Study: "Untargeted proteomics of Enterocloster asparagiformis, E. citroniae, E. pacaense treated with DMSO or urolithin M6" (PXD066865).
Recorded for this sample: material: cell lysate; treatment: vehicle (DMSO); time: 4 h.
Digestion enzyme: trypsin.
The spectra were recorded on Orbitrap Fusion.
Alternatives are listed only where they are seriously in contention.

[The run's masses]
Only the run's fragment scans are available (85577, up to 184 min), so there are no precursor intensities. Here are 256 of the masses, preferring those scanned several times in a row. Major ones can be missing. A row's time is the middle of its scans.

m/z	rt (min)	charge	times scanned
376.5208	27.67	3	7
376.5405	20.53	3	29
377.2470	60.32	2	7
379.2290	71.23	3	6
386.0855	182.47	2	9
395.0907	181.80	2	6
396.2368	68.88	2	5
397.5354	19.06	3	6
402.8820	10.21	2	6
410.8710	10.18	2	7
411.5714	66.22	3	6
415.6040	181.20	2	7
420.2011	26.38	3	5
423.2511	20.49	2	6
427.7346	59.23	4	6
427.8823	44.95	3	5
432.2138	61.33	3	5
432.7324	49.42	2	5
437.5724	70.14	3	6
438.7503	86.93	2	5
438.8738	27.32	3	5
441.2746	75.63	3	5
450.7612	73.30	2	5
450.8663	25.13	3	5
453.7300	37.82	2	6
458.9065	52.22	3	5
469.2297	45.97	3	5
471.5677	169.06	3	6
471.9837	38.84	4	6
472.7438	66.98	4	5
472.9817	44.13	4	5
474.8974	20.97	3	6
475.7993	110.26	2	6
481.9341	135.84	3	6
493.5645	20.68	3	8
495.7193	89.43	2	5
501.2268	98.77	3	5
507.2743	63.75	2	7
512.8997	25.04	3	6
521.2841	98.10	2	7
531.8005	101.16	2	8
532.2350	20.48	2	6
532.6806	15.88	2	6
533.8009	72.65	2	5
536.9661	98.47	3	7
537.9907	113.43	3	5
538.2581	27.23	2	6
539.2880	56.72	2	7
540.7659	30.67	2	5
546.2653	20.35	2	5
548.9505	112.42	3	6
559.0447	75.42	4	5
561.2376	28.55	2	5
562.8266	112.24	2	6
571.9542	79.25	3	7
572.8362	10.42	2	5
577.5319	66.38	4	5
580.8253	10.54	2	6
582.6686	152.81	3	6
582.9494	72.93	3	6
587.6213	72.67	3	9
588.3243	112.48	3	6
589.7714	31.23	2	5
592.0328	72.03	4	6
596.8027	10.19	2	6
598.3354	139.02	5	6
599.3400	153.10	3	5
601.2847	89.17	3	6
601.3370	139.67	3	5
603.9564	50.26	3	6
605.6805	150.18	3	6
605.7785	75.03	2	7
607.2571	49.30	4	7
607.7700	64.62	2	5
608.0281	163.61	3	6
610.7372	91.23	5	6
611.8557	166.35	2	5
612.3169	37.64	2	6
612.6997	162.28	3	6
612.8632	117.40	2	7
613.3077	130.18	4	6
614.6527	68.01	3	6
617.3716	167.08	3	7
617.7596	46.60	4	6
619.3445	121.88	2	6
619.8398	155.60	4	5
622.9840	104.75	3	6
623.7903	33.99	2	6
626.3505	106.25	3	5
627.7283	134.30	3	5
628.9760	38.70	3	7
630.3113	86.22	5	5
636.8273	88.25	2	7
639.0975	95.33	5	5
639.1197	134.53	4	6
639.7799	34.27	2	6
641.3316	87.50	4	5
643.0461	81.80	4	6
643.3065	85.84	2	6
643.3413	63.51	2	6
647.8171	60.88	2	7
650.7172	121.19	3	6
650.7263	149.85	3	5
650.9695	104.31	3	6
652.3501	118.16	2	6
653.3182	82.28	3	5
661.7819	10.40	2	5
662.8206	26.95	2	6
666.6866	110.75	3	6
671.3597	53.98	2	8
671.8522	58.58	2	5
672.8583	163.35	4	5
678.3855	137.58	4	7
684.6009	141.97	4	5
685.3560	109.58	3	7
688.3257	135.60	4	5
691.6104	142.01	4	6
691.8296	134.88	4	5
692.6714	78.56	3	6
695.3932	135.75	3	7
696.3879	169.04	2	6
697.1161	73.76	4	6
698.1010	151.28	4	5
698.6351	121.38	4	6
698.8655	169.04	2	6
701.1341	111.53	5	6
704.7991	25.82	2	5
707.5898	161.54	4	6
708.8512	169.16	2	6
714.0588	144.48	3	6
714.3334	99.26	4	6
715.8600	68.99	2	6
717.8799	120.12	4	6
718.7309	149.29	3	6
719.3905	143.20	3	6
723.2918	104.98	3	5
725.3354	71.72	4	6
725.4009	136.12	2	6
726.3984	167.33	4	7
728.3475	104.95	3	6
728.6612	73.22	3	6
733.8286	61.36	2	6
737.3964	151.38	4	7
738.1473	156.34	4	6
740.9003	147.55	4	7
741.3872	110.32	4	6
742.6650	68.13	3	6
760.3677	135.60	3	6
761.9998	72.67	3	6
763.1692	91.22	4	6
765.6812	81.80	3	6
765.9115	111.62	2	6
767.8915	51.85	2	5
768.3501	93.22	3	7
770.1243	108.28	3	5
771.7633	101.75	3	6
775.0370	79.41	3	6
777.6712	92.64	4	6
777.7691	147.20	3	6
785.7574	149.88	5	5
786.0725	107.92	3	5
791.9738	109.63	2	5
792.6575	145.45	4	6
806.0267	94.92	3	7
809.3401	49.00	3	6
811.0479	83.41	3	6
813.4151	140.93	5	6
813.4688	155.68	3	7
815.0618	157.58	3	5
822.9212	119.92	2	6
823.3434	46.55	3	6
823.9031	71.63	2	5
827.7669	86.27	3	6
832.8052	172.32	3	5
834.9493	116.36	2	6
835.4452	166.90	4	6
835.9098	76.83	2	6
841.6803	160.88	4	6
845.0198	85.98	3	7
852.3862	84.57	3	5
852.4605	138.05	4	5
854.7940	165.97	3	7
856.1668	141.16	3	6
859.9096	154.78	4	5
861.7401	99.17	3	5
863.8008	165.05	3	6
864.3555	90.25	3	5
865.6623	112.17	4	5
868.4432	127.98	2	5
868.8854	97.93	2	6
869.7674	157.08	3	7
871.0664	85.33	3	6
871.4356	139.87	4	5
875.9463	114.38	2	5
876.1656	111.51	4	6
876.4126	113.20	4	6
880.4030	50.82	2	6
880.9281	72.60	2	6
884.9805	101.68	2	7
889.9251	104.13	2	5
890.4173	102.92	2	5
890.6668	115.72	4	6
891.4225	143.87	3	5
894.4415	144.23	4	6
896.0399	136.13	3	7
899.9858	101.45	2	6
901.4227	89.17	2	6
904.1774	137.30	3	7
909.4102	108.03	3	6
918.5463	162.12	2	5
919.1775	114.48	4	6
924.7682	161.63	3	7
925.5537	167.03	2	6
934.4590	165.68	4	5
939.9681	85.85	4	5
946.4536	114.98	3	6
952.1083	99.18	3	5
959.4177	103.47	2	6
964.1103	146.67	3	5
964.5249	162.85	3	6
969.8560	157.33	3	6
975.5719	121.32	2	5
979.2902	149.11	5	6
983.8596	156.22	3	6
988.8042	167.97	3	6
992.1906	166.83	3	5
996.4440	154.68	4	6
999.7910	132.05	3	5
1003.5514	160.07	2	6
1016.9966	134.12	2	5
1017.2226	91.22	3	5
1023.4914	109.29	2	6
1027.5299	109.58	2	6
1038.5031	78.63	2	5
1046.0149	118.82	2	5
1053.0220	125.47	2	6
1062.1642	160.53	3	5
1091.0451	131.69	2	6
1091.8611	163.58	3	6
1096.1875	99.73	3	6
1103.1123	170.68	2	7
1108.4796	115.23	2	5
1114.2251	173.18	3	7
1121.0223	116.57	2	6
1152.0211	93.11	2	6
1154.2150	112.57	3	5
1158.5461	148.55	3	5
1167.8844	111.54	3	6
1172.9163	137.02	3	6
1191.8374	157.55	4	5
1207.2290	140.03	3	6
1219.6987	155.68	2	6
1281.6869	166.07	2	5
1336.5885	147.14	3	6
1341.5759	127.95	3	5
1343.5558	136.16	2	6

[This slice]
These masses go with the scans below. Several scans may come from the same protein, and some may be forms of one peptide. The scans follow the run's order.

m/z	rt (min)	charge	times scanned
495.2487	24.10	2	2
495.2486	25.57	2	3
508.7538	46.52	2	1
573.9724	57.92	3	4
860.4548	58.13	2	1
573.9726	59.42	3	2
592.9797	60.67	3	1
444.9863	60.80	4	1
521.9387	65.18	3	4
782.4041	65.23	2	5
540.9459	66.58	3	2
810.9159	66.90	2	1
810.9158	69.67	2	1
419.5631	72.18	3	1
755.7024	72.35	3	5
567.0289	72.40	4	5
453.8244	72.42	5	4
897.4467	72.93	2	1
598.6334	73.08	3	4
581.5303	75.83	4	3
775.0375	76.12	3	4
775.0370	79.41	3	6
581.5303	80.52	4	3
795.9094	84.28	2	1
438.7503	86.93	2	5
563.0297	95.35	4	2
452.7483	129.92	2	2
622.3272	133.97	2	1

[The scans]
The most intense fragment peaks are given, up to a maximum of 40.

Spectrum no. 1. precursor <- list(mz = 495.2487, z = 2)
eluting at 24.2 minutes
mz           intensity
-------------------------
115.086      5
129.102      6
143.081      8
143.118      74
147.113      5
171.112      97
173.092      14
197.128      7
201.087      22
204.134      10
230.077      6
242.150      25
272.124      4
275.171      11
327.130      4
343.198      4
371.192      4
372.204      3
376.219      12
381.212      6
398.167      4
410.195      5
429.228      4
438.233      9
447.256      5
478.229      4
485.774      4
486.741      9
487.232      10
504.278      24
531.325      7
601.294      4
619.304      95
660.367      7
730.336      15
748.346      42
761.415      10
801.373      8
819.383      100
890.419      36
Identified fragments: 147.113 y1 +K; 204.134 y2 +G; 275.171 y3 +A; 376.219 y4 +T; 447.256 y5 +A; 504.278 y6 +G; 619.304 y7 +N(+0.98); 748.346 y8 +E; 819.383 y9 +A; 410.195 y9++; 890.419 y10 +A; 171.112 b2 +VA; 242.150 b3 +A; 371.192 b4 +E; 129.102 y1-H2O; 601.294 y7-H2O; 730.336 y8-H2O; 801.373 y9-H2O; 143.118 a2; 343.198 a4; 115.086 int. AA-CO; 143.081 int. AA; 173.092 int. AT; 201.087 int. AE; 272.124 int. AAE
Proposed peptide: VAAEN(+0.98)GATAGK
Conf.: 99%

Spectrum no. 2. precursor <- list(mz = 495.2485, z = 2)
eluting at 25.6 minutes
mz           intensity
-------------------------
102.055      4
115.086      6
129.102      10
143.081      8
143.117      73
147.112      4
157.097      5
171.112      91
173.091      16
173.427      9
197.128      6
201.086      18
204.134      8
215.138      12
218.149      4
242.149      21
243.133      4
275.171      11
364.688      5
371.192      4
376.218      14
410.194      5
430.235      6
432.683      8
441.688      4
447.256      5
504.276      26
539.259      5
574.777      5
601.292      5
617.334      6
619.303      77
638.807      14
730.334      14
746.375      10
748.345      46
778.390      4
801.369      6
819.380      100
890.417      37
Same precursor as scan 1. The peaks in common include that scan's y4, y5, y6, y7, y8, y9, y9++ and y10.
Identified fragments: 147.112 y1 +K; 204.134 y2 +G; 275.171 y3 +A; 376.218 y4 +T; 447.256 y5 +A; 504.276 y6 +G; 619.303 y7 +N(+0.98); 748.345 y8 +E; 819.380 y9 +A; 410.194 y9++; 890.417 y10 +A; 171.112 b2 +VA; 242.149 b3 +A; 371.192 b4 +E; 129.102 y1-H2O; 601.292 y7-H2O; 730.334 y8-H2O; 801.369 y9-H2O; 143.117 a2; 115.086 int. AA-CO; 143.081 int. AA; 173.091 int. AT; 201.086 int. AE; 102.055 imm. E
Proposed peptide: VAAEN(+0.98)GATAGK
Conf.: 99%

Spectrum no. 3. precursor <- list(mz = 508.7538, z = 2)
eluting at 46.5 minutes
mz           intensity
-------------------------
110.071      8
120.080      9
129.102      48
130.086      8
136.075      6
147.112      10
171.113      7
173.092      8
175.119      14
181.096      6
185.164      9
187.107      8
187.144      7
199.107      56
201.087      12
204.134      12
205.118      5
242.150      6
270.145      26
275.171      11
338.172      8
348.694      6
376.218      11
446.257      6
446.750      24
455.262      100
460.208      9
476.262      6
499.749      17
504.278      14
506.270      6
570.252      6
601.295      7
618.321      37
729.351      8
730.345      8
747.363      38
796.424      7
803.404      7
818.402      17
Compared with scan 1, this peptide measures about 27.01 Da heavier. Recurring here: scan 1's y1, y2, y3, y4 and y6.
Identified fragments: 147.112 y1 +K; 204.134 y2 +G; 275.171 y3 +A; 376.218 y4 +T; 504.278 y6 +GA; 618.321 y7 +N; 747.363 y8 +E; 818.402 y9 +A; 199.107 b2 +(+27.99)-VA; 270.145 b3 +A; 570.252 b6 +ENG; 129.102 y1-H2O; 130.086 y1-NH3; 187.107 y2-NH3; 601.295 y7-NH3; 729.351 y8-H2O; 181.096 b2-H2O; 171.113 a2; 242.150 a3; 499.749 precursor-H2O++; 173.092 int. AT; 201.087 int. AE
Proposed peptide: (+27.99)-VAAENGATAGK
Conf.: 90%

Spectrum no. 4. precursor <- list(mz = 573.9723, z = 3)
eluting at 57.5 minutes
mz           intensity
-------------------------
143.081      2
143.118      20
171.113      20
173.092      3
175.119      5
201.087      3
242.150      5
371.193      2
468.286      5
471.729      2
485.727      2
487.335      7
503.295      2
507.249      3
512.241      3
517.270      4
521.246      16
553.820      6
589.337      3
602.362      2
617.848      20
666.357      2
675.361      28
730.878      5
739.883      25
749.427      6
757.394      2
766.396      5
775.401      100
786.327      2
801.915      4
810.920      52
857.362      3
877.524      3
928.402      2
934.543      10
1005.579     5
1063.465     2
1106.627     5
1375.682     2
Compared with scan 1, this peptide measures about 730.41 Da heavier. Recurring here: that scan's b2, b3 and b4. Moved by the same mass, divided by the ion's charge: that scan's y1 to 877.524 (y7 here), y2 to 934.543 (y8 here), y3 to 1005.579 (y9 here), y4 to 1106.627 (y10 here), y9++ to 775.401 (y15++ here).
Identified fragments: 175.119 y1 +R; 487.335 y4 +LAK; 602.362 y5 +D; 749.427 y6 +F; 877.524 y7 +K; 934.543 y8 +G; 1005.579 y9 +A; 503.295 y9++; 1106.627 y10 +T; 553.820 y10++; 589.337 y11++ +A; 617.848 y12++ +G; 675.361 y13++ +N(+0.98); 739.883 y14++ +E; 775.401 y15++ +A; 517.270 y15+++; 810.920 y16++ +A; 171.113 b2 +VA; 242.150 b3 +A; 371.193 b4 +E; 666.357 y13-H2O++; 730.878 y14-H2O++; 766.396 y15-H2O++; 801.915 y16-H2O++; 143.118 a2; 143.081 int. AA; 173.092 int. AT; 201.087 int. AE
Proposed peptide: VAAEN(+0.98)GATAGKFDLAKR
Conf.: 99%

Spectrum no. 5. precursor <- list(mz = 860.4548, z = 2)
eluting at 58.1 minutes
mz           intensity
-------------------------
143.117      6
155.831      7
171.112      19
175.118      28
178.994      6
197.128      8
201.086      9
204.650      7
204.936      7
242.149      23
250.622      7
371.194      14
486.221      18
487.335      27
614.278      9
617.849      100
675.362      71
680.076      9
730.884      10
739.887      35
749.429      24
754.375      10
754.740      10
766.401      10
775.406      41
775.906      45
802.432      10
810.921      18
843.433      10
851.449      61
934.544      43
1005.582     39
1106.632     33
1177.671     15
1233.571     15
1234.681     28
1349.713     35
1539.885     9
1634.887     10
The same neutral mass as scan 4, in a different charge state. The peaks in common include that scan's y8, y9, y10, y12++, y13++, y14++, y15++ and y16++.
Identified fragments: 175.118 y1 +R; 487.335 y4 +LAK; 749.429 y6 +FD; 934.544 y8 +GK; 1005.582 y9 +A; 1106.632 y10 +T; 1177.671 y11 +A; 1234.681 y12 +G; 617.849 y12++; 1349.713 y13 +N(+0.98); 675.362 y13++; 739.887 y14++ +E; 775.406 y15++ +A; 810.921 y16++ +A; 171.112 b2 +VA; 242.149 b3 +A; 371.194 b4 +E; 486.221 b5 +N(+0.98); 614.278 b7 +GA; 1233.571 b13; 730.884 y14-H2O++; 766.401 y15-H2O++; 143.117 a2; 851.449 precursor-H2O++; 201.086 int. AE; 775.906 y15++ isotope
Proposed peptide: VAAEN(+0.98)GATAGKFDLAKR
Conf.: 99%

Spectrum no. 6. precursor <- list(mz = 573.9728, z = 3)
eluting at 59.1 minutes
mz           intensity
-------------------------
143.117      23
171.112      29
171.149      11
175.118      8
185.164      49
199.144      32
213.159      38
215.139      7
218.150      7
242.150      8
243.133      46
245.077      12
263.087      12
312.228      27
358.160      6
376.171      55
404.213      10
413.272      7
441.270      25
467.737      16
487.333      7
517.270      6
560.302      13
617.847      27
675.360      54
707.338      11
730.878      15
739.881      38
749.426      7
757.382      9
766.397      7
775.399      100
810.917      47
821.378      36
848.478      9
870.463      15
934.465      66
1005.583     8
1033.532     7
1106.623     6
The same precursor as scan 4, but 2 min later. Recurring here: that scan's y9, y10, y12++, y13++, y14++, y15++, y15+++ and y16++.
Identified fragments: 175.118 y1 +R; 487.333 y4 +LAK; 749.426 y6 +FD; 1005.583 y9 +AGK; 1106.623 y10 +T; 617.847 y12++ +GA; 675.360 y13++ +N(+0.98); 739.881 y14++ +E; 775.399 y15++ +A; 517.270 y15+++; 810.917 y16++ +A; 171.112 b2 +VA; 242.150 b3 +A; 730.878 y14-H2O++; 766.397 y15-H2O++; 143.117 a2; 245.077 int. EN(+0.98)
Proposed peptide: VAAEN(+0.98)GATAGKFDLAKR
Conf.: 99%

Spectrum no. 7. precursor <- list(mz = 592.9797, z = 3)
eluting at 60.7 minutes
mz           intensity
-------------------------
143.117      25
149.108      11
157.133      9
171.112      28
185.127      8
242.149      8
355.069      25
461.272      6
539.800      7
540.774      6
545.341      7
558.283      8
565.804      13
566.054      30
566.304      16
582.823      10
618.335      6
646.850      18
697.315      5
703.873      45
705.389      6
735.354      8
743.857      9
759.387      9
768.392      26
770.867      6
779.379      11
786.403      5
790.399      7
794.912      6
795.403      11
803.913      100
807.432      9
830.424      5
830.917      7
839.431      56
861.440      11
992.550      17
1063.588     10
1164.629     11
Compared with scan 6, this peptide measures about 57.02 Da heavier. The peaks in common include scan 6's b2 and b3. Shifted by that mass, divided by the ion's charge: scan 6's y13++ to 703.873, y14++ to 768.392, y15++ to 803.913, y16++ to 839.431.
Identified fragments: 545.341 y4; 807.432 y6 +FD; 992.550 y8 +GK; 1063.588 y9 +A; 1164.629 y10 +T; 582.823 y10++; 618.335 y11++ +A; 646.850 y12++ +G; 703.873 y13++ +N; 768.392 y14++ +E; 803.913 y15++ +A; 839.431 y16++ +A; 171.112 b2 +VA; 242.149 b3 +A; 759.387 y14-H2O++; 794.912 y15-H2O++; 795.403 y15-NH3++; 830.424 y16-H2O++; 830.917 y16-NH3++; 697.315 b8-NH3; 143.117 a2; 157.133 int. LA-CO; 185.127 int. LA
Proposed peptide: VAAENGATAGKFDLAK(+58.01)R
Conf.: 70%
Other candidates: something unlisted (confidence 30%)

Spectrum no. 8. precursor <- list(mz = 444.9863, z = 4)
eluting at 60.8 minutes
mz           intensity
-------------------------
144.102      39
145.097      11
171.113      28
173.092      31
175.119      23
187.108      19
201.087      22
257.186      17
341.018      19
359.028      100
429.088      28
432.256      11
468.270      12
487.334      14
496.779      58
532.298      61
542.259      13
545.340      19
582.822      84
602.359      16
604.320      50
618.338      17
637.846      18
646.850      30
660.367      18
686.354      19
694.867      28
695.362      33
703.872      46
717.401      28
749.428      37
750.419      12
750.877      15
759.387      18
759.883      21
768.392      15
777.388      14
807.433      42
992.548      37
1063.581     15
Compared with scan 6, this peptide measures about 57.02 Da heavier. The peaks in common include scan 6's b2 and y1. Shifted by that mass, divided by the ion's charge: scan 6's y13++ to 703.872, y14++ to 768.392.
Identified fragments: 175.119 y1 +R; 432.256 y3 +AK(+58.01); 545.340 y4 +L; 660.367 y5 +D; 807.433 y6 +F; 468.270 y7++ +K; 992.548 y8 +G; 496.779 y8++; 1063.581 y9 +A; 532.298 y9++; 582.822 y10++ +T; 618.338 y11++ +A; 646.850 y12++ +G; 703.872 y13++ +N; 768.392 y14++ +E; 171.113 b2 +VA; 542.259 b6; 637.846 y12-H2O++; 694.867 y13-H2O++; 695.362 y13-NH3++; 759.387 y14-H2O++; 759.883 y14-NH3++; 145.097 int. AT-CO; 173.092 int. AT; 201.087 int. AE
Proposed peptide: VAAENGATAGKFDLAK(+58.01)R
Conf.: 70%
Other candidates: something unlisted (confidence 30%)

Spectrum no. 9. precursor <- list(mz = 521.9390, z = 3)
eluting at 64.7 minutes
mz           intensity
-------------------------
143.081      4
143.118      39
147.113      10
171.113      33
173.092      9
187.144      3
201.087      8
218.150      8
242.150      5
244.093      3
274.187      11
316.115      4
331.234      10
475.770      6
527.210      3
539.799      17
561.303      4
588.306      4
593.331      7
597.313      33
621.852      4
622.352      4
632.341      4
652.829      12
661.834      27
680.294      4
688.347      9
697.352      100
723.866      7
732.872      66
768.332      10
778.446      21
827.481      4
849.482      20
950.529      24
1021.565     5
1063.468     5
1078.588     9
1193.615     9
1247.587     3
Against scan 5, this peptide measures about 156.10 Da lighter. Shared peaks include that scan's b2 and b3. Shifted by that mass: that scan's y4 to 331.234 (y3 here), y6 to 593.331 (y5 here), y8 to 778.446 (y7 here), y9 to 849.482 (y8 here), y10 to 950.529 (y9 here).
Identified fragments: 147.113 y1 +K; 218.150 y2 +A; 331.234 y3 +L; 593.331 y5 +FD; 778.446 y7 +GK; 849.482 y8 +A; 950.529 y9 +T; 475.770 y9++; 1021.565 y10 +A; 1078.588 y11 +G; 539.799 y11++; 1193.615 y12 +N(+0.98); 597.313 y12++; 661.834 y13++ +E; 697.352 y14++ +A; 732.872 y15++ +A; 171.113 b2 +VA; 242.150 b3 +A; 588.306 y12-H2O++; 652.829 y13-H2O++; 688.347 y14-H2O++; 723.866 y15-H2O++; 143.118 a2; 143.081 int. AA; 173.092 int. AT; 201.087 int. AE; 244.093 int. N(+0.98)GA; 316.115 int. AEN(+0.98)
Proposed peptide: VAAEN(+0.98)GATAGKFDLAK
Conf.: 99%

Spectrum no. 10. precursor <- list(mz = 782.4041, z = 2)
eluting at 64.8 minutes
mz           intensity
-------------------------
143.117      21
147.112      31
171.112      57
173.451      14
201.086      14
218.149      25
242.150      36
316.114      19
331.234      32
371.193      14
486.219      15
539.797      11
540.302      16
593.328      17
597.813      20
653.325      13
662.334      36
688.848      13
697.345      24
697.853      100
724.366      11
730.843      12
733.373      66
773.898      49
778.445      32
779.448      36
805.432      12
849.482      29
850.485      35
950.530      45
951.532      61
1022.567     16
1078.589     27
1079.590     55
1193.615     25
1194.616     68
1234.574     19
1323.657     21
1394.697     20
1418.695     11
The same neutral mass as scan 9, at another charge and at about the same time. Shared peaks include scan 9's y5, y7, y8, y9, y11, y11++, y12 and y14++.
Identified fragments: 147.112 y1 +K; 218.149 y2 +A; 331.234 y3 +L; 593.328 y5 +FD; 778.445 y7 +GK; 849.482 y8 +A; 950.530 y9 +T; 1078.589 y11 +GA; 539.797 y11++; 1193.615 y12 +N(+0.98); 697.345 y14++ +AE; 171.112 b2 +VA; 242.150 b3 +A; 371.193 b4 +E; 486.219 b5 +N(+0.98); 653.325 y13-NH3++; 143.117 a2; 201.086 int. AE; 316.114 int. AEN(+0.98)
Proposed peptide: VAAEN(+0.98)GATAGKFDLAK
Conf.: 99%

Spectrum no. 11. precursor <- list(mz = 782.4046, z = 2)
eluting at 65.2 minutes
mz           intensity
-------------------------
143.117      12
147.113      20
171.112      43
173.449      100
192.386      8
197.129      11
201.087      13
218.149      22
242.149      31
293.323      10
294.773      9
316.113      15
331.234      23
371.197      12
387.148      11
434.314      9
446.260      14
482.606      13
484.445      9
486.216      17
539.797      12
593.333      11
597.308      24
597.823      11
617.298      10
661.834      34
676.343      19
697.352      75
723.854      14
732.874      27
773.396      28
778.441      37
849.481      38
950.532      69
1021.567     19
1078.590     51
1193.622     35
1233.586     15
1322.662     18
Same neutral mass as scan 9, at another charge. The peaks in common include that scan's y10, y11, y11++, y12, y12++, y13++, y14++ and y15++.
Identified fragments: 147.113 y1 +K; 218.149 y2 +A; 331.234 y3 +L; 446.260 y4 +D; 593.333 y5 +F; 778.441 y7 +GK; 849.481 y8 +A; 950.532 y9 +T; 1021.567 y10 +A; 1078.590 y11 +G; 539.797 y11++; 1193.622 y12 +N(+0.98); 597.308 y12++; 1322.662 y13 +E; 661.834 y13++; 697.352 y14++ +A; 732.874 y15++ +A; 171.112 b2 +VA; 242.149 b3 +A; 371.197 b4 +E; 486.216 b5 +N(+0.98); 1233.586 b13; 617.298 b13++; 723.854 y15-H2O++; 143.117 a2; 773.396 precursor-H2O++; 201.087 int. AE; 316.113 int. AEN(+0.98); 387.148 int. AAEN(+0.98)
Proposed peptide: VAAEN(+0.98)GATAGKFDLAK
Conf.: 99%

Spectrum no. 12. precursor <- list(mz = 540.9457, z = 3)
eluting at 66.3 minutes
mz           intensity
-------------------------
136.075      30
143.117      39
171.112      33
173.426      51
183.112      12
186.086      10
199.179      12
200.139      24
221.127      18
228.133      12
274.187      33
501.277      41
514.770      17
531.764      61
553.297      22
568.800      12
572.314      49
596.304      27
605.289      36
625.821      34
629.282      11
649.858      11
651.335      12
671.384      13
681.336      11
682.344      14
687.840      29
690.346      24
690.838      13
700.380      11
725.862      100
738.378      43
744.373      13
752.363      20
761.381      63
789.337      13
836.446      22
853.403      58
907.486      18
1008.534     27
Identified fragments: 651.335 y5; 836.446 y7 +GK; 907.486 y8 +A; 1008.534 y9 +T; 568.800 y11++ +GA; 625.821 y12++ +N; 690.346 y13++ +E; 725.862 y14++ +A; 761.381 y15++ +A; 171.112 b2 +VA; 681.336 y13-H2O++; 143.117 a2
Proposed peptide: VAAENGATAGKFDLAK(+58.01)
Conf.: 45%
Other candidates: VAAENGATAGK(+58.01)FDLAK (confidence 15%); something unlisted (confidence 40%)
These differ only in where the modification sits.

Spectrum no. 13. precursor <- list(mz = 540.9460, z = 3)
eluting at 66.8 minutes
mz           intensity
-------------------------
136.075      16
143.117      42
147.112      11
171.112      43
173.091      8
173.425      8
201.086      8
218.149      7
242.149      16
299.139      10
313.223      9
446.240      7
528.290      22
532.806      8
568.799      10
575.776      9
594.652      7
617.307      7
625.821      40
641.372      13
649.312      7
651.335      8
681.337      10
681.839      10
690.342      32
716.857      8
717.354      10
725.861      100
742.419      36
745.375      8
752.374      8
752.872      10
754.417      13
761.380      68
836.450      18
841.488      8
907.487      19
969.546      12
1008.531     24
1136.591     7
Identified fragments: 147.112 y1 +K; 218.149 y2 +A; 836.450 y7; 907.487 y8 +A; 1008.531 y9 +T; 1136.591 y11 +GA; 568.799 y11++; 625.821 y12++ +N; 690.342 y13++ +E; 725.861 y14++ +A; 761.380 y15++ +A; 171.112 b2 +VA; 242.149 b3 +A; 313.223 y3-H2O; 617.307 y12-NH3++; 681.337 y13-H2O++; 716.857 y14-H2O++; 752.374 y15-H2O++; 752.872 y15-NH3++; 143.117 a2; 173.091 int. AT; 201.086 int. AE; 681.839 y13-H2O++ isotope; 717.354 y14-H2O++ isotope
Proposed peptide: VAAENGATAGK(+58.01)FDLAK
Conf.: 40%
Other candidates: something unlisted (confidence 60%)

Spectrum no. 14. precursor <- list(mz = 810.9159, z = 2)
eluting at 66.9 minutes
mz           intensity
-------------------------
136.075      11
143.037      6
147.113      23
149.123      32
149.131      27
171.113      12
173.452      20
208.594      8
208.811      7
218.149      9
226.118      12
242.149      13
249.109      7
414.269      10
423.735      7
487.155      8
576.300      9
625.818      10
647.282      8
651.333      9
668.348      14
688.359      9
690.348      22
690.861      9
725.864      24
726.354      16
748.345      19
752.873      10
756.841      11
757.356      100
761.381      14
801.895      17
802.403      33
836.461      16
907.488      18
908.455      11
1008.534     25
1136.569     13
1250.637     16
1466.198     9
Identified fragments: 147.113 y1 +K; 218.149 y2 +A; 836.461 y7; 907.488 y8 +A; 1008.534 y9 +T; 1250.637 y12 +NGA; 625.818 y12++; 690.348 y13++ +E; 725.864 y14++ +A; 761.381 y15++ +A; 171.113 b2 +VA; 242.149 b3 +A; 576.300 y5-NH3; 752.873 y15-NH3++; 802.403 precursor-NH3++
Proposed peptide: VAAENGATAGK(+58.01)FDLAK
Conf.: 35%
Other candidates: something unlisted (confidence 65%)

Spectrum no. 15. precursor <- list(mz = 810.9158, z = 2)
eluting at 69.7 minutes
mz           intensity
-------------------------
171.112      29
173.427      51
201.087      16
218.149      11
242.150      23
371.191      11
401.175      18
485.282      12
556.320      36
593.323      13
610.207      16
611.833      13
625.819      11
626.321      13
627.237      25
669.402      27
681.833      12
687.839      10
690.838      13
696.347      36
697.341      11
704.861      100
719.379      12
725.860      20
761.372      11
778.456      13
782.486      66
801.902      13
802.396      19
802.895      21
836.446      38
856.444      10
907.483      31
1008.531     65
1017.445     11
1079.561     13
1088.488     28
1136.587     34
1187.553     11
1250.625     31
Relative to scan 9, this peptide measures about 57.02 Da heavier. The peaks in common include scan 9's b2, b3, y2 and y5. Shifted by that mass, divided by the ion's charge: that scan's y12 to 1250.625, y12++ to 625.819, y14++ to 725.860, y15++ to 761.372.
Identified fragments: 218.149 y2 +AK; 593.323 y5 +FDL; 836.446 y7 +GK(+58.01); 907.483 y8 +A; 1008.531 y9 +T; 1079.561 y10 +A; 1136.587 y11 +G; 1250.625 y12 +N; 625.819 y12++; 725.860 y14++ +AE; 761.372 y15++ +A; 171.112 b2 +VA; 242.150 b3 +A; 371.191 b4 +E; 681.833 y13-NH3++; 801.902 precursor-H2O++; 802.396 precursor-NH3++; 201.087 int. AE; 626.321 y12++ isotope; 802.895 precursor-NH3++ isotope
Proposed peptide: VAAENGATAGK(+58.01)FDLAK
Conf.: 75%
Other candidates: something unlisted (confidence 25%)

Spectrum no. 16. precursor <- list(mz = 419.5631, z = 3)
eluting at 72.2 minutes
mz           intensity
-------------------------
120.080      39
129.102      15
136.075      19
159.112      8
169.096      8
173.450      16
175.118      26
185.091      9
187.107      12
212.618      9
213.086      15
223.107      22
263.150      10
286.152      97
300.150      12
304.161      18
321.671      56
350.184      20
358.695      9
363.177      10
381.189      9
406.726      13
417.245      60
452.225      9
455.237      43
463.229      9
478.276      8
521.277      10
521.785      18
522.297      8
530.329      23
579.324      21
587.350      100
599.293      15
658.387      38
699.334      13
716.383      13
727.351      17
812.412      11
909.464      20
Identified fragments: 175.118 y1 +R; 304.161 y2 +E; 417.245 y3 +L; 530.329 y4 +L; 587.350 y5 +G; 658.387 y6 +A; 381.189 b3 +HGK(+58.01); 452.225 b4 +A; 599.293 b5 +F; 300.150 b5++; 727.351 b7 +AG; 286.152 y2-H2O; 363.177 b3-H2O; 120.080 imm. F
Proposed peptide: HGK(+58.01)AFAGLLER
Conf.: 70%
Other candidates: something unlisted (confidence 30%)

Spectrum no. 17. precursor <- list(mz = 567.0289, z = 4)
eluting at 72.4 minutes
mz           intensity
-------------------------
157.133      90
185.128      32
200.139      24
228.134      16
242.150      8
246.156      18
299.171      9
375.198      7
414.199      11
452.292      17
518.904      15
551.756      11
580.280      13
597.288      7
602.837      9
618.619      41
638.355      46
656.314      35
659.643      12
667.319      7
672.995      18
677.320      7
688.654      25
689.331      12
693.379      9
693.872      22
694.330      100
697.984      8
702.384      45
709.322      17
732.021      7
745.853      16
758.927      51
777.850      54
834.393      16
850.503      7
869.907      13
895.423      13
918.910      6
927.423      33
Identified fragments: 246.156 y2 +AR; 375.198 y3 +E; 551.756 y9++; 709.322 y12++ +DTV; 777.850 y13++ +H; 518.904 y13+++; 834.393 y14++ +I; 869.907 y15++ +A; 580.280 y15+++; 927.423 y16++ +D; 618.619 y16+++; 656.314 y17+++ +L; 694.330 y18+++ +N; 732.021 y19+++ +L; 185.128 b2 +AL; 299.171 b3 +N; 677.320 y12-CH4SO++; 745.853 y13-CH4SO++; 895.423 y16-CH4SO++; 918.910 y16-NH3++; 157.133 a2; 200.139 int. AK; 228.134 int. LN; 414.199 int. NLDA
Proposed peptide: ALNLDAIHDTVHEM(+15.99)AKDEAR
Conf.: 99%

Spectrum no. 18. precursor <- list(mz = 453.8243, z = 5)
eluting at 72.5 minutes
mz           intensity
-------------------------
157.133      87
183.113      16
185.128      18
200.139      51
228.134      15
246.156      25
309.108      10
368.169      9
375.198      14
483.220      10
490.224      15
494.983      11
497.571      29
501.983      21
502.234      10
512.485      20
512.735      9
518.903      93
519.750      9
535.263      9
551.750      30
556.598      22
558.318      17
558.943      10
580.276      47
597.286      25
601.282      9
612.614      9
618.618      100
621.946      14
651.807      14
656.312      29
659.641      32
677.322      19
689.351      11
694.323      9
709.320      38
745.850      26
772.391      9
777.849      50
Same neutral mass as scan 17, in a different charge state and at about the same time. Recurring here: that scan's y9++, y12++, y13++, y13+++, y15+++, y16+++, y17+++ and y18+++.
Identified fragments: 246.156 y2 +AR; 375.198 y3 +E; 490.224 y4 +D; 689.351 y6 +AK; 483.220 y8++ +EM(+15.99); 551.750 y9++ +H; 368.169 y9+++; 601.282 y10++ +V; 651.807 y11++ +T; 709.320 y12++ +D; 777.849 y13++ +H; 518.903 y13+++; 556.598 y14+++ +I; 580.276 y15+++ +A; 618.618 y16+++ +D; 656.312 y17+++ +L; 694.323 y18+++ +N; 185.128 b2 +AL; 772.391 y7-CH4SO; 519.750 y9-CH4SO++; 677.322 y12-CH4SO++; 745.850 y13-CH4SO++; 157.133 a2; 200.139 int. AK; 228.134 int. LN
Proposed peptide: ALNLDAIHDTVHEM(+15.99)AKDEAR
Conf.: 99%

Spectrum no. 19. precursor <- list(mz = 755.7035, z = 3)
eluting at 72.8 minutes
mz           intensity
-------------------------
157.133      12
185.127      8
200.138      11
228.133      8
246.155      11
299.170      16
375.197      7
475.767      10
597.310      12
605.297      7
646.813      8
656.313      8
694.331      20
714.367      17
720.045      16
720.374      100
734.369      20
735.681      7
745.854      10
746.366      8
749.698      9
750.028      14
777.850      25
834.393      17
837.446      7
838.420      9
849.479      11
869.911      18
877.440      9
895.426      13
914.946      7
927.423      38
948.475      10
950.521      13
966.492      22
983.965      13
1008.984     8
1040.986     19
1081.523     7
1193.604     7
The same neutral mass as scan 17, at another charge and at about the same time. Recurring here: that scan's y2, y3, y13++, y14++, y15++, y16++, y17+++ and y18+++.
Identified fragments: 246.155 y2 +AR; 375.197 y3 +E; 777.850 y13++; 834.393 y14++ +I; 869.911 y15++ +A; 927.423 y16++ +D; 983.965 y17++ +L; 656.313 y17+++; 1040.986 y18++ +N; 694.331 y18+++; 185.127 b2 +AL; 299.170 b3 +N; 745.854 y13-CH4SO++; 895.426 y16-CH4SO++; 1008.984 y18-CH4SO++; 157.133 a2; 734.369 precursor-CH4SO+++; 749.698 precursor-H2O+++; 750.028 precursor-NH3+++
Proposed peptide: ALNLDAIHDTVHEM(+15.99)AKDEAR
Conf.: 90%

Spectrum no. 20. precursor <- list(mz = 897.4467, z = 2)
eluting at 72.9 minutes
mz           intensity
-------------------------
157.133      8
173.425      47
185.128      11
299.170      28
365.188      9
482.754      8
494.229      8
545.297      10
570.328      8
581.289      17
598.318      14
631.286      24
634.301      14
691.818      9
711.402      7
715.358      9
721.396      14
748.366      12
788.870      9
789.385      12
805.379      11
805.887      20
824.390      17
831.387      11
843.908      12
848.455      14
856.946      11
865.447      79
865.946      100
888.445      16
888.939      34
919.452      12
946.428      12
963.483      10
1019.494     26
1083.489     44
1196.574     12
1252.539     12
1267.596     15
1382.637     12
Compared with scan 17, this peptide measures about 471.21 Da lighter. The peaks in common include that scan's b2 and b3. Shifted by that mass, divided by the ion's charge: scan 17's y15++ to 634.301 (y11++ here), y16++ to 691.818 (y12++ here).
Identified fragments: 365.188 y3 +M(+15.99)AK; 494.229 y4 +E; 631.286 y5 +H; 831.387 y7 +TV; 946.428 y8 +D; 1083.489 y9 +H; 1196.574 y10 +I; 1267.596 y11 +A; 634.301 y11++; 1382.637 y12 +D; 691.818 y12++; 748.366 y13++ +L; 805.379 y14++ +N; 185.128 b2 +AL; 299.170 b3 +N; 598.318 b6 +LDA; 711.402 b7 +I; 848.455 b8 +H; 963.483 b9 +D; 715.358 b13++; 788.870 b14++ +M(+15.99); 824.390 b15++ +A; 1019.494 y9-CH4SO; 581.289 b6-NH3; 157.133 a2; 865.447 precursor-CH4SO++; 888.445 precursor-H2O++; 888.939 precursor-NH3++; 805.887 y14++ isotope; 865.946 precursor-CH4SO++ isotope
Proposed peptide: ALNLDAIHDTVHEM(+15.99)AK
Conf.: 99%

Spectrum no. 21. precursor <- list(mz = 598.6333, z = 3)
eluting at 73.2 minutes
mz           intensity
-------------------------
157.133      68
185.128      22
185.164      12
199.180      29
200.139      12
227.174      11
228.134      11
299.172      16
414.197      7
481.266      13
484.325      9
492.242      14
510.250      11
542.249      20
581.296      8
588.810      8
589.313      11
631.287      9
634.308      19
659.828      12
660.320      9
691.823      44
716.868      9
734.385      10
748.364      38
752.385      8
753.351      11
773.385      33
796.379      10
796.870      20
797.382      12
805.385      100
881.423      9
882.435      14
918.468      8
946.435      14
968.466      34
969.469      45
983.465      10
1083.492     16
Same neutral mass as scan 20, at another charge and at about the same time. Recurring here: that scan's b3, y5, y8, y9, y11++, y12++, y13++ and y14++.
Identified fragments: 631.287 y5; 946.435 y8 +DTV; 1083.492 y9 +H; 542.249 y9++; 634.308 y11++ +AI; 691.823 y12++ +D; 748.364 y13++ +L; 805.385 y14++ +N; 185.128 b2 +AL; 299.172 b3 +N; 200.139 y2-H2O; 882.435 y8-CH4SO; 510.250 y9-CH4SO++; 659.828 y12-CH4SO++; 773.385 y14-CH4SO++; 796.379 y14-H2O++; 796.870 y14-NH3++; 581.296 b6-NH3; 157.133 a2; 228.134 int. LN; 414.197 int. NLDA
Proposed peptide: ALNLDAIHDTVHEM(+15.99)AK
Conf.: 90%

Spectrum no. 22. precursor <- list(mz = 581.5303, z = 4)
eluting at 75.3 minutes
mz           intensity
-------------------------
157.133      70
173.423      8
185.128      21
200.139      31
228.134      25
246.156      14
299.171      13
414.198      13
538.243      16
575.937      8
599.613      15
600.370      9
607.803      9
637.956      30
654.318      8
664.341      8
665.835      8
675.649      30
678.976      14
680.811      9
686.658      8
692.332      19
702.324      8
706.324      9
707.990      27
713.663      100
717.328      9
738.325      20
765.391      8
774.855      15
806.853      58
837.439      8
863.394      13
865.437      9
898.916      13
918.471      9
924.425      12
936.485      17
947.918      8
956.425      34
Identified fragments: 246.156 y2 +AR; 680.811 y11++; 738.325 y12++ +D; 806.853 y13++ +H; 538.243 y13+++; 863.394 y14++ +I; 575.937 y14+++; 898.916 y15++ +A; 599.613 y15+++; 956.425 y16++ +D; 637.956 y16+++; 675.649 y17+++ +L; 713.663 y18+++ +N; 185.128 b2 +AL; 299.171 b3 +N; 706.324 y12-CH4SO++; 774.855 y13-CH4SO++; 924.425 y16-CH4SO++; 947.918 y16-NH3++; 157.133 a2; 200.139 int. LN-CO; 228.134 int. LN; 414.198 int. NLDA
Proposed peptide: ALNLDAIHDTVHEM(+15.99)AK(+58.01)DEAR
Conf.: 35%
Other candidates: something unlisted (confidence 65%)

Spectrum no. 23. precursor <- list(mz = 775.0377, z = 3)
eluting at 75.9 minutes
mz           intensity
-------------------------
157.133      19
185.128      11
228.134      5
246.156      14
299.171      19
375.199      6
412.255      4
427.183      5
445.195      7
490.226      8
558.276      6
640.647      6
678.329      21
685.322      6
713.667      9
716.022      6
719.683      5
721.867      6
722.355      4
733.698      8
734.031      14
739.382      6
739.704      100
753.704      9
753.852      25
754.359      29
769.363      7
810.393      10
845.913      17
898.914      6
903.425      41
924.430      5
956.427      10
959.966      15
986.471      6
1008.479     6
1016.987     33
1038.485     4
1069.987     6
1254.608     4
Identified fragments: 246.156 y2 +AR; 375.199 y3 +E; 490.226 y4 +D; 898.914 y15++; 956.427 y16++ +D; 1069.987 y18++ +NL; 713.667 y18+++; 185.128 b2 +AL; 299.171 b3 +N; 412.255 b4 +L; 924.430 y16-CH4SO++; 157.133 a2; 753.704 precursor-CH4SO+++; 769.363 precursor-NH3+++
Proposed peptide: ALNLDAIHDTVHEM(+15.99)AK(+58.01)DEAR
Conf.: 35%
Other candidates: something unlisted (confidence 65%)

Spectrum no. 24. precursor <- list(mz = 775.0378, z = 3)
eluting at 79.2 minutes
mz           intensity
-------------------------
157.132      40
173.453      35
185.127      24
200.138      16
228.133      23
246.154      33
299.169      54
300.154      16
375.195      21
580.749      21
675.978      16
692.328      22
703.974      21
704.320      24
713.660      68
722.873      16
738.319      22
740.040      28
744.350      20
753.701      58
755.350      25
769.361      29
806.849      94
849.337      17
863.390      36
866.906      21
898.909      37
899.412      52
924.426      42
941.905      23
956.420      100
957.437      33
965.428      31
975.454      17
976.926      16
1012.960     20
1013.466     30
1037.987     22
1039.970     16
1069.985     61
Identified fragments: no ion series assigned
Proposed peptide: no peptide assigned

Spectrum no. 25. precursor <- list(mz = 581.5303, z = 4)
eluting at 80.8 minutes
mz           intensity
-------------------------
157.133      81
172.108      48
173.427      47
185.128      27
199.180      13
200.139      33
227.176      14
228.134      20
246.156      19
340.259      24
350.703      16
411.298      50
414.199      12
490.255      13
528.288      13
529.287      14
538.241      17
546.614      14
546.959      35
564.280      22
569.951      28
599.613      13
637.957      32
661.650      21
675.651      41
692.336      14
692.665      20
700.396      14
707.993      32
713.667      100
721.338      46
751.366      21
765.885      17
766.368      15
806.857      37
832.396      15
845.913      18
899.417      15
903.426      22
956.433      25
Identified fragments: 246.156 y2 +AR; 806.857 y13++; 538.241 y13+++; 599.613 y15+++ +AI; 956.433 y16++ +D; 637.957 y16+++; 675.651 y17+++ +L; 713.667 y18+++ +N; 751.366 y19+++ +L; 185.128 b2 +AL; 157.133 a2; 414.199 int. NLDA
Proposed peptide: ALNLDAIHDTVHEM(+15.99)AK(+58.01)DEAR
Conf.: 30%
Other candidates: something unlisted (confidence 70%)

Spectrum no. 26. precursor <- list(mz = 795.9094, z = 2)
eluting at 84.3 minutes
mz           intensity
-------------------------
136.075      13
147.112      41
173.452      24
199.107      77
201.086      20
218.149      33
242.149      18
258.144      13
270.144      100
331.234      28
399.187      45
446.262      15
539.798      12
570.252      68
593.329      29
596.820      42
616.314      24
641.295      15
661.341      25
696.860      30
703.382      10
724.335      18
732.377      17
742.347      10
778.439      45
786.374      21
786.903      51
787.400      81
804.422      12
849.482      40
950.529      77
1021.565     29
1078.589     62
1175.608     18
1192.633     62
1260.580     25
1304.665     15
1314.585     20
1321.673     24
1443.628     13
Compared with scan 3, this peptide measures about 574.31 Da heavier. The peaks in common include that scan's b2, b3, b6 and y1. Moved by the same mass: scan 3's y2 to 778.439 (y7 here), y3 to 849.482 (y8 here), y4 to 950.529 (y9 here), y6 to 1078.589 (y11 here), y7 to 1192.633 (y12 here).
Identified fragments: 147.112 y1 +K; 218.149 y2 +A; 331.234 y3 +L; 446.262 y4 +D; 593.329 y5 +F; 778.439 y7 +GK; 849.482 y8 +A; 950.529 y9 +T; 1021.565 y10 +A; 1078.589 y11 +G; 539.798 y11++; 1192.633 y12 +N; 596.820 y12++; 1321.673 y13 +E; 661.341 y13++; 696.860 y14++ +A; 732.377 y15++ +A; 199.107 b2 +(+27.99)-VA; 270.144 b3 +A; 399.187 b4 +E; 570.252 b6 +NG; 641.295 b7 +A; 1260.580 b13; 1175.608 y12-NH3; 242.149 a3; 786.903 precursor-H2O++; 787.400 precursor-NH3++; 201.086 int. AE
Proposed peptide: (+27.99)-VAAENGATAGKFDLAK
Conf.: 90%

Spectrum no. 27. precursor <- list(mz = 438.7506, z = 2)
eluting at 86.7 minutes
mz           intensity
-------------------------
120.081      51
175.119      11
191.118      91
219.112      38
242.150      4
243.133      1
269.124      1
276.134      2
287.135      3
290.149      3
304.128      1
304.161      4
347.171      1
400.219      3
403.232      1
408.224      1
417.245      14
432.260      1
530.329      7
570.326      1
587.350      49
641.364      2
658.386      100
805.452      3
Identified fragments: 175.119 y1 +R; 304.161 y2 +E; 417.245 y3 +L; 530.329 y4 +L; 587.350 y5 +G; 658.386 y6 +A; 805.452 y7 +F; 403.232 y7++; 219.112 b2 +AF; 290.149 b3 +A; 347.171 b4 +G; 287.135 y2-NH3; 400.219 y3-NH3; 570.326 y5-NH3; 641.364 y6-NH3; 191.118 a2; 242.150 int. AGL; 243.133 int. LE; 276.134 int. FAG; 120.081 imm. F
Proposed peptide: AFAGLLER
Conf.: 99%

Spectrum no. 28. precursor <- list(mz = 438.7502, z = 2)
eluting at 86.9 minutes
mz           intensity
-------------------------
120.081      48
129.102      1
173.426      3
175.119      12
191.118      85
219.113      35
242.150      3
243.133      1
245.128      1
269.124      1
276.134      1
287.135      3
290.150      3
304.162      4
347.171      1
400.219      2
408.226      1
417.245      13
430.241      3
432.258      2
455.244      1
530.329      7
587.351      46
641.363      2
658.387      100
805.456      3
Same precursor as scan 27 and at about the same time. The peaks in common include that scan's b4, y1, y2, y3, y4, y5, y6 and y7.
Identified fragments: 175.119 y1 +R; 304.162 y2 +E; 417.245 y3 +L; 530.329 y4 +L; 587.351 y5 +G; 658.387 y6 +A; 805.456 y7 +F; 219.113 b2 +AF; 290.150 b3 +A; 347.171 b4 +G; 287.135 y2-NH3; 400.219 y3-NH3; 641.363 y6-NH3; 191.118 a2; 430.241 precursor-NH3++; 242.150 int. AGL; 243.133 int. LE; 276.134 int. FAG; 120.081 imm. F
Proposed peptide: AFAGLLER
Conf.: 99%

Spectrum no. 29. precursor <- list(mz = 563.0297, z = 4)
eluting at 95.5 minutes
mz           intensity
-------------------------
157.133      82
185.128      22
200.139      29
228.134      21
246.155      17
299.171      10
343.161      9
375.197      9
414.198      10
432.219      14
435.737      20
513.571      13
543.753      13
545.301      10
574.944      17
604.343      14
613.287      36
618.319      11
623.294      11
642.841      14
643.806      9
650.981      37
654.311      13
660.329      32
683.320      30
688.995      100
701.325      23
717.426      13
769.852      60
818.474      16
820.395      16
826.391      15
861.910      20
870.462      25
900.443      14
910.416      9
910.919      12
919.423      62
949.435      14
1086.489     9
Against scan 18, the neutral mass is about 16.00 Da lighter. Shared peaks include that scan's b2, y2 and y3. Shifted by that mass, divided by the ion's charge: scan 18's y9++ to 543.753, y11++ to 643.806, y12++ to 701.325, y13++ to 769.852, y13+++ to 513.571.
Identified fragments: 246.155 y2 +AR; 375.197 y3 +E; 618.319 y5 +KD; 820.395 y7 +MA; 949.435 y8 +E; 1086.489 y9 +H; 543.753 y9++; 643.806 y11++ +TV; 701.325 y12++ +D; 769.852 y13++ +H; 513.571 y13+++; 826.391 y14++ +I; 861.910 y15++ +A; 574.944 y15+++; 919.423 y16++ +D; 613.287 y16+++; 650.981 y17+++ +L; 688.995 y18+++ +N; 185.128 b2 +AL; 299.171 b3 +N; 910.416 y16-H2O++; 910.919 y16-NH3++; 157.133 a2; 200.139 int. AK; 228.134 int. LN; 343.161 int. NLD; 414.198 int. NLDA
Proposed peptide: ALNLDAIHDTVHEMAKDEAR
Conf.: 99%
Another precursor seems to contribute: KYQAIITPIDIAGER (3+), giving 432.219 y4; 545.301 y5; 604.343 b5; 660.329 y6; 717.426 b6; 818.474 b7; 870.462 y8

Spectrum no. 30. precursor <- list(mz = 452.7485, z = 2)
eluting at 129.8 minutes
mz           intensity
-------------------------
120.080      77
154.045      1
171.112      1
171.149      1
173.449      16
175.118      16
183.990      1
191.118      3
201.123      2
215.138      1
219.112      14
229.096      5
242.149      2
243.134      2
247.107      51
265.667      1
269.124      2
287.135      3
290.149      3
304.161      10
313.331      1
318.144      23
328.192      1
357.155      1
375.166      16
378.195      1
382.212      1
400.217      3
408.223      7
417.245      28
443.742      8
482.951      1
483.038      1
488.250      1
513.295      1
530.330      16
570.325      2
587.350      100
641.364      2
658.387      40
Against scan 27, this peptide measures about 28.00 Da heavier. Shared peaks include that scan's y1, y2, y3, y4, y5 and y6. Moved by the same mass: scan 27's b2 to 247.107, b3 to 318.144, b4 to 375.166.
Identified fragments: 175.118 y1 +R; 304.161 y2 +E; 417.245 y3 +L; 530.330 y4 +L; 265.667 y4++; 587.350 y5 +G; 658.387 y6 +A; 247.107 b2 +(+27.99)-AF; 318.144 b3 +A; 375.166 b4 +G; 488.250 b5 +L; 287.135 y2-NH3; 400.217 y3-NH3; 570.325 y5-NH3; 641.364 y6-NH3; 229.096 b2-H2O; 357.155 b4-H2O; 219.112 a2; 290.149 a3; 443.742 precursor-H2O++; 171.112 int. GL; 215.138 int. LE-CO; 242.149 int. AGL; 243.134 int. LE; 120.080 imm. F
Proposed peptide: (+27.99)-AFAGLLER
Conf.: 85%
Other candidates: something unlisted (confidence 15%)

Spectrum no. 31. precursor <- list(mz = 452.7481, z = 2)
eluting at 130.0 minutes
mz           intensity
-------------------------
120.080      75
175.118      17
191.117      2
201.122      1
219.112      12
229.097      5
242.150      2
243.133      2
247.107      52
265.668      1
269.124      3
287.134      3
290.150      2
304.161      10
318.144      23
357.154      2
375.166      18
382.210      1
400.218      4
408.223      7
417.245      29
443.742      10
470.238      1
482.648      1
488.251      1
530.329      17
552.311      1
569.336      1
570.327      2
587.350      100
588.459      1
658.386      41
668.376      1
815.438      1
The same precursor as scan 30 and at about the same time. The peaks in common include that scan's b5, y1, y2, y3, y4, y4++, y5 and y6.
Identified fragments: 175.118 y1 +R; 304.161 y2 +E; 417.245 y3 +L; 530.329 y4 +L; 265.668 y4++; 587.350 y5 +G; 658.386 y6 +A; 247.107 b2 +(+27.99)-AF; 318.144 b3 +A; 375.166 b4 +G; 488.251 b5 +L; 287.134 y2-NH3; 400.218 y3-NH3; 569.336 y5-H2O; 570.327 y5-NH3; 229.097 b2-H2O; 357.154 b4-H2O; 470.238 b5-H2O; 219.112 a2; 290.150 a3; 443.742 precursor-H2O++; 242.150 int. AGL; 243.133 int. LE; 120.080 imm. F
Proposed peptide: (+27.99)-AFAGLLER
Conf.: 90%

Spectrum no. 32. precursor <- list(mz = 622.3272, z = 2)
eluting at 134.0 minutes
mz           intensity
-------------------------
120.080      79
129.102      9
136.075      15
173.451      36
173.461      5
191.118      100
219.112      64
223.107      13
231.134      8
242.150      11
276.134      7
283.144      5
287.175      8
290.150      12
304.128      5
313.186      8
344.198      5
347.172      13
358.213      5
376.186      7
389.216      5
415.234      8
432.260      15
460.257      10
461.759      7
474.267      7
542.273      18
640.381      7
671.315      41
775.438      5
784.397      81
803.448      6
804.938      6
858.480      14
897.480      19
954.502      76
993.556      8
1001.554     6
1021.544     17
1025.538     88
Relative to scan 27, this peptide measures about 367.15 Da heavier. The peaks in common include scan 27's b2, b3 and b4. Shifted by that mass: scan 27's y1 to 542.273 (y4 here), y2 to 671.315 (y5 here), y3 to 784.397 (y6 here), y4 to 897.480 (y7 here), y5 to 954.502 (y8 here).
Identified fragments: 223.107 y2 +FG; 542.273 y4 +RY; 671.315 y5 +E; 784.397 y6 +L; 897.480 y7 +L; 954.502 y8 +G; 1025.538 y9 +A; 219.112 b2 +AF; 290.150 b3 +A; 347.172 b4 +G; 460.257 b5 +L; 858.480 b8 +LER; 1021.544 b9 +Y; 191.118 a2; 432.260 a5; 993.556 a9; 242.150 int. AGL; 276.134 int. FAG; 389.216 int. FAGL; 120.080 imm. F; 136.075 imm. Y
Proposed peptide: AFAGLLERYFG
Conf.: 99%

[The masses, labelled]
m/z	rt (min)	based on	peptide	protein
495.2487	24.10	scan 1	VAAEN(+0.98)GATAGK	NADH peroxidase (A0A3E2VDW9)
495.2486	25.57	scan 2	VAAEN(+0.98)GATAGK	NADH peroxidase (A0A3E2VDW9)
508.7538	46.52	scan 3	(+27.99)-VAAENGATAGK	NADH peroxidase (A0A3E2VDW9)
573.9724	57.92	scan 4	VAAEN(+0.98)GATAGKFDLAKR	NADH peroxidase (A0A3E2VDW9)
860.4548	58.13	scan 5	VAAEN(+0.98)GATAGKFDLAKR	NADH peroxidase (A0A3E2VDW9)
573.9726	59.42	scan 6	VAAEN(+0.98)GATAGKFDLAKR	NADH peroxidase (A0A3E2VDW9)
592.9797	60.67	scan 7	VAAENGATAGKFDLAK(+58.01)R (uncertain)	NADH peroxidase (A0A3E2VDW9), if the peptide is right
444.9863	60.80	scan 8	VAAENGATAGKFDLAK(+58.01)R (uncertain)	NADH peroxidase (A0A3E2VDW9), if the peptide is right
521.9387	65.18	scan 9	VAAEN(+0.98)GATAGKFDLAK	NADH peroxidase (A0A3E2VDW9)
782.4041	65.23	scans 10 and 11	VAAEN(+0.98)GATAGKFDLAK	NADH peroxidase (A0A3E2VDW9)
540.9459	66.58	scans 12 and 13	VAAENGATAGKFDLAK(+58.01) (only a guess)	NADH peroxidase (A0A3E2VDW9), if the peptide is right
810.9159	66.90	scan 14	VAAENGATAGK(+58.01)FDLAK (only a guess)	NADH peroxidase (A0A3E2VDW9), if the peptide is right
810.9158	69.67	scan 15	VAAENGATAGK(+58.01)FDLAK (uncertain)	NADH peroxidase (A0A3E2VDW9), if the peptide is right
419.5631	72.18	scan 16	HGK(+58.01)AFAGLLER (uncertain)	NADH peroxidase (A0A3E2VDW9), if the peptide is right
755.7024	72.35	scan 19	ALNLDAIHDTVHEM(+15.99)AKDEAR	NADH peroxidase (A0A3E2VDW9)
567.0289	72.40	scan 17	ALNLDAIHDTVHEM(+15.99)AKDEAR	NADH peroxidase (A0A3E2VDW9)
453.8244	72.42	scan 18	ALNLDAIHDTVHEM(+15.99)AKDEAR	NADH peroxidase (A0A3E2VDW9)
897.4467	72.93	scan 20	ALNLDAIHDTVHEM(+15.99)AK	NADH peroxidase (A0A3E2VDW9)
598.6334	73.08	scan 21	ALNLDAIHDTVHEM(+15.99)AK	NADH peroxidase (A0A3E2VDW9)
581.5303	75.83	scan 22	ALNLDAIHDTVHEM(+15.99)AK(+58.01)DEAR (only a guess)	NADH peroxidase (A0A3E2VDW9), if the peptide is right
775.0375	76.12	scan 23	ALNLDAIHDTVHEM(+15.99)AK(+58.01)DEAR (only a guess)	NADH peroxidase (A0A3E2VDW9), if the peptide is right
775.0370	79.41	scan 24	unknown	-
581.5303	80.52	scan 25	ALNLDAIHDTVHEM(+15.99)AK(+58.01)DEAR (only a guess)	NADH peroxidase (A0A3E2VDW9), if the peptide is right
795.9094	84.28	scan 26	(+27.99)-VAAENGATAGKFDLAK	NADH peroxidase (A0A3E2VDW9)
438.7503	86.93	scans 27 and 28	AFAGLLER	NADH peroxidase (A0A3E2VDW9)
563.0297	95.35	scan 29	ALNLDAIHDTVHEMAKDEAR	NADH peroxidase (A0A3E2VDW9)
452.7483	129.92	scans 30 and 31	(+27.99)-AFAGLLER	NADH peroxidase (A0A3E2VDW9)
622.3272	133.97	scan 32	AFAGLLERYFG	NADH peroxidase (A0A3E2VDW9)

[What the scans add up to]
- Scans 1, 2, 3, 4, 5, 6, 9, 10, 11, 17, 18, 19, 20, 21, 26, 27, 28, 29, 30, 31 and 32: 7 peptides of NADH peroxidase (ABID13_001869, A0A3E2VDW9, Enterocloster citroniae). These scans cover residues 129-145, 148-167 and 171-181 of its 181 residues. Scans 7, 8, 12, 13, 14, 15, 16, 22, 23 and 25 may belong here too.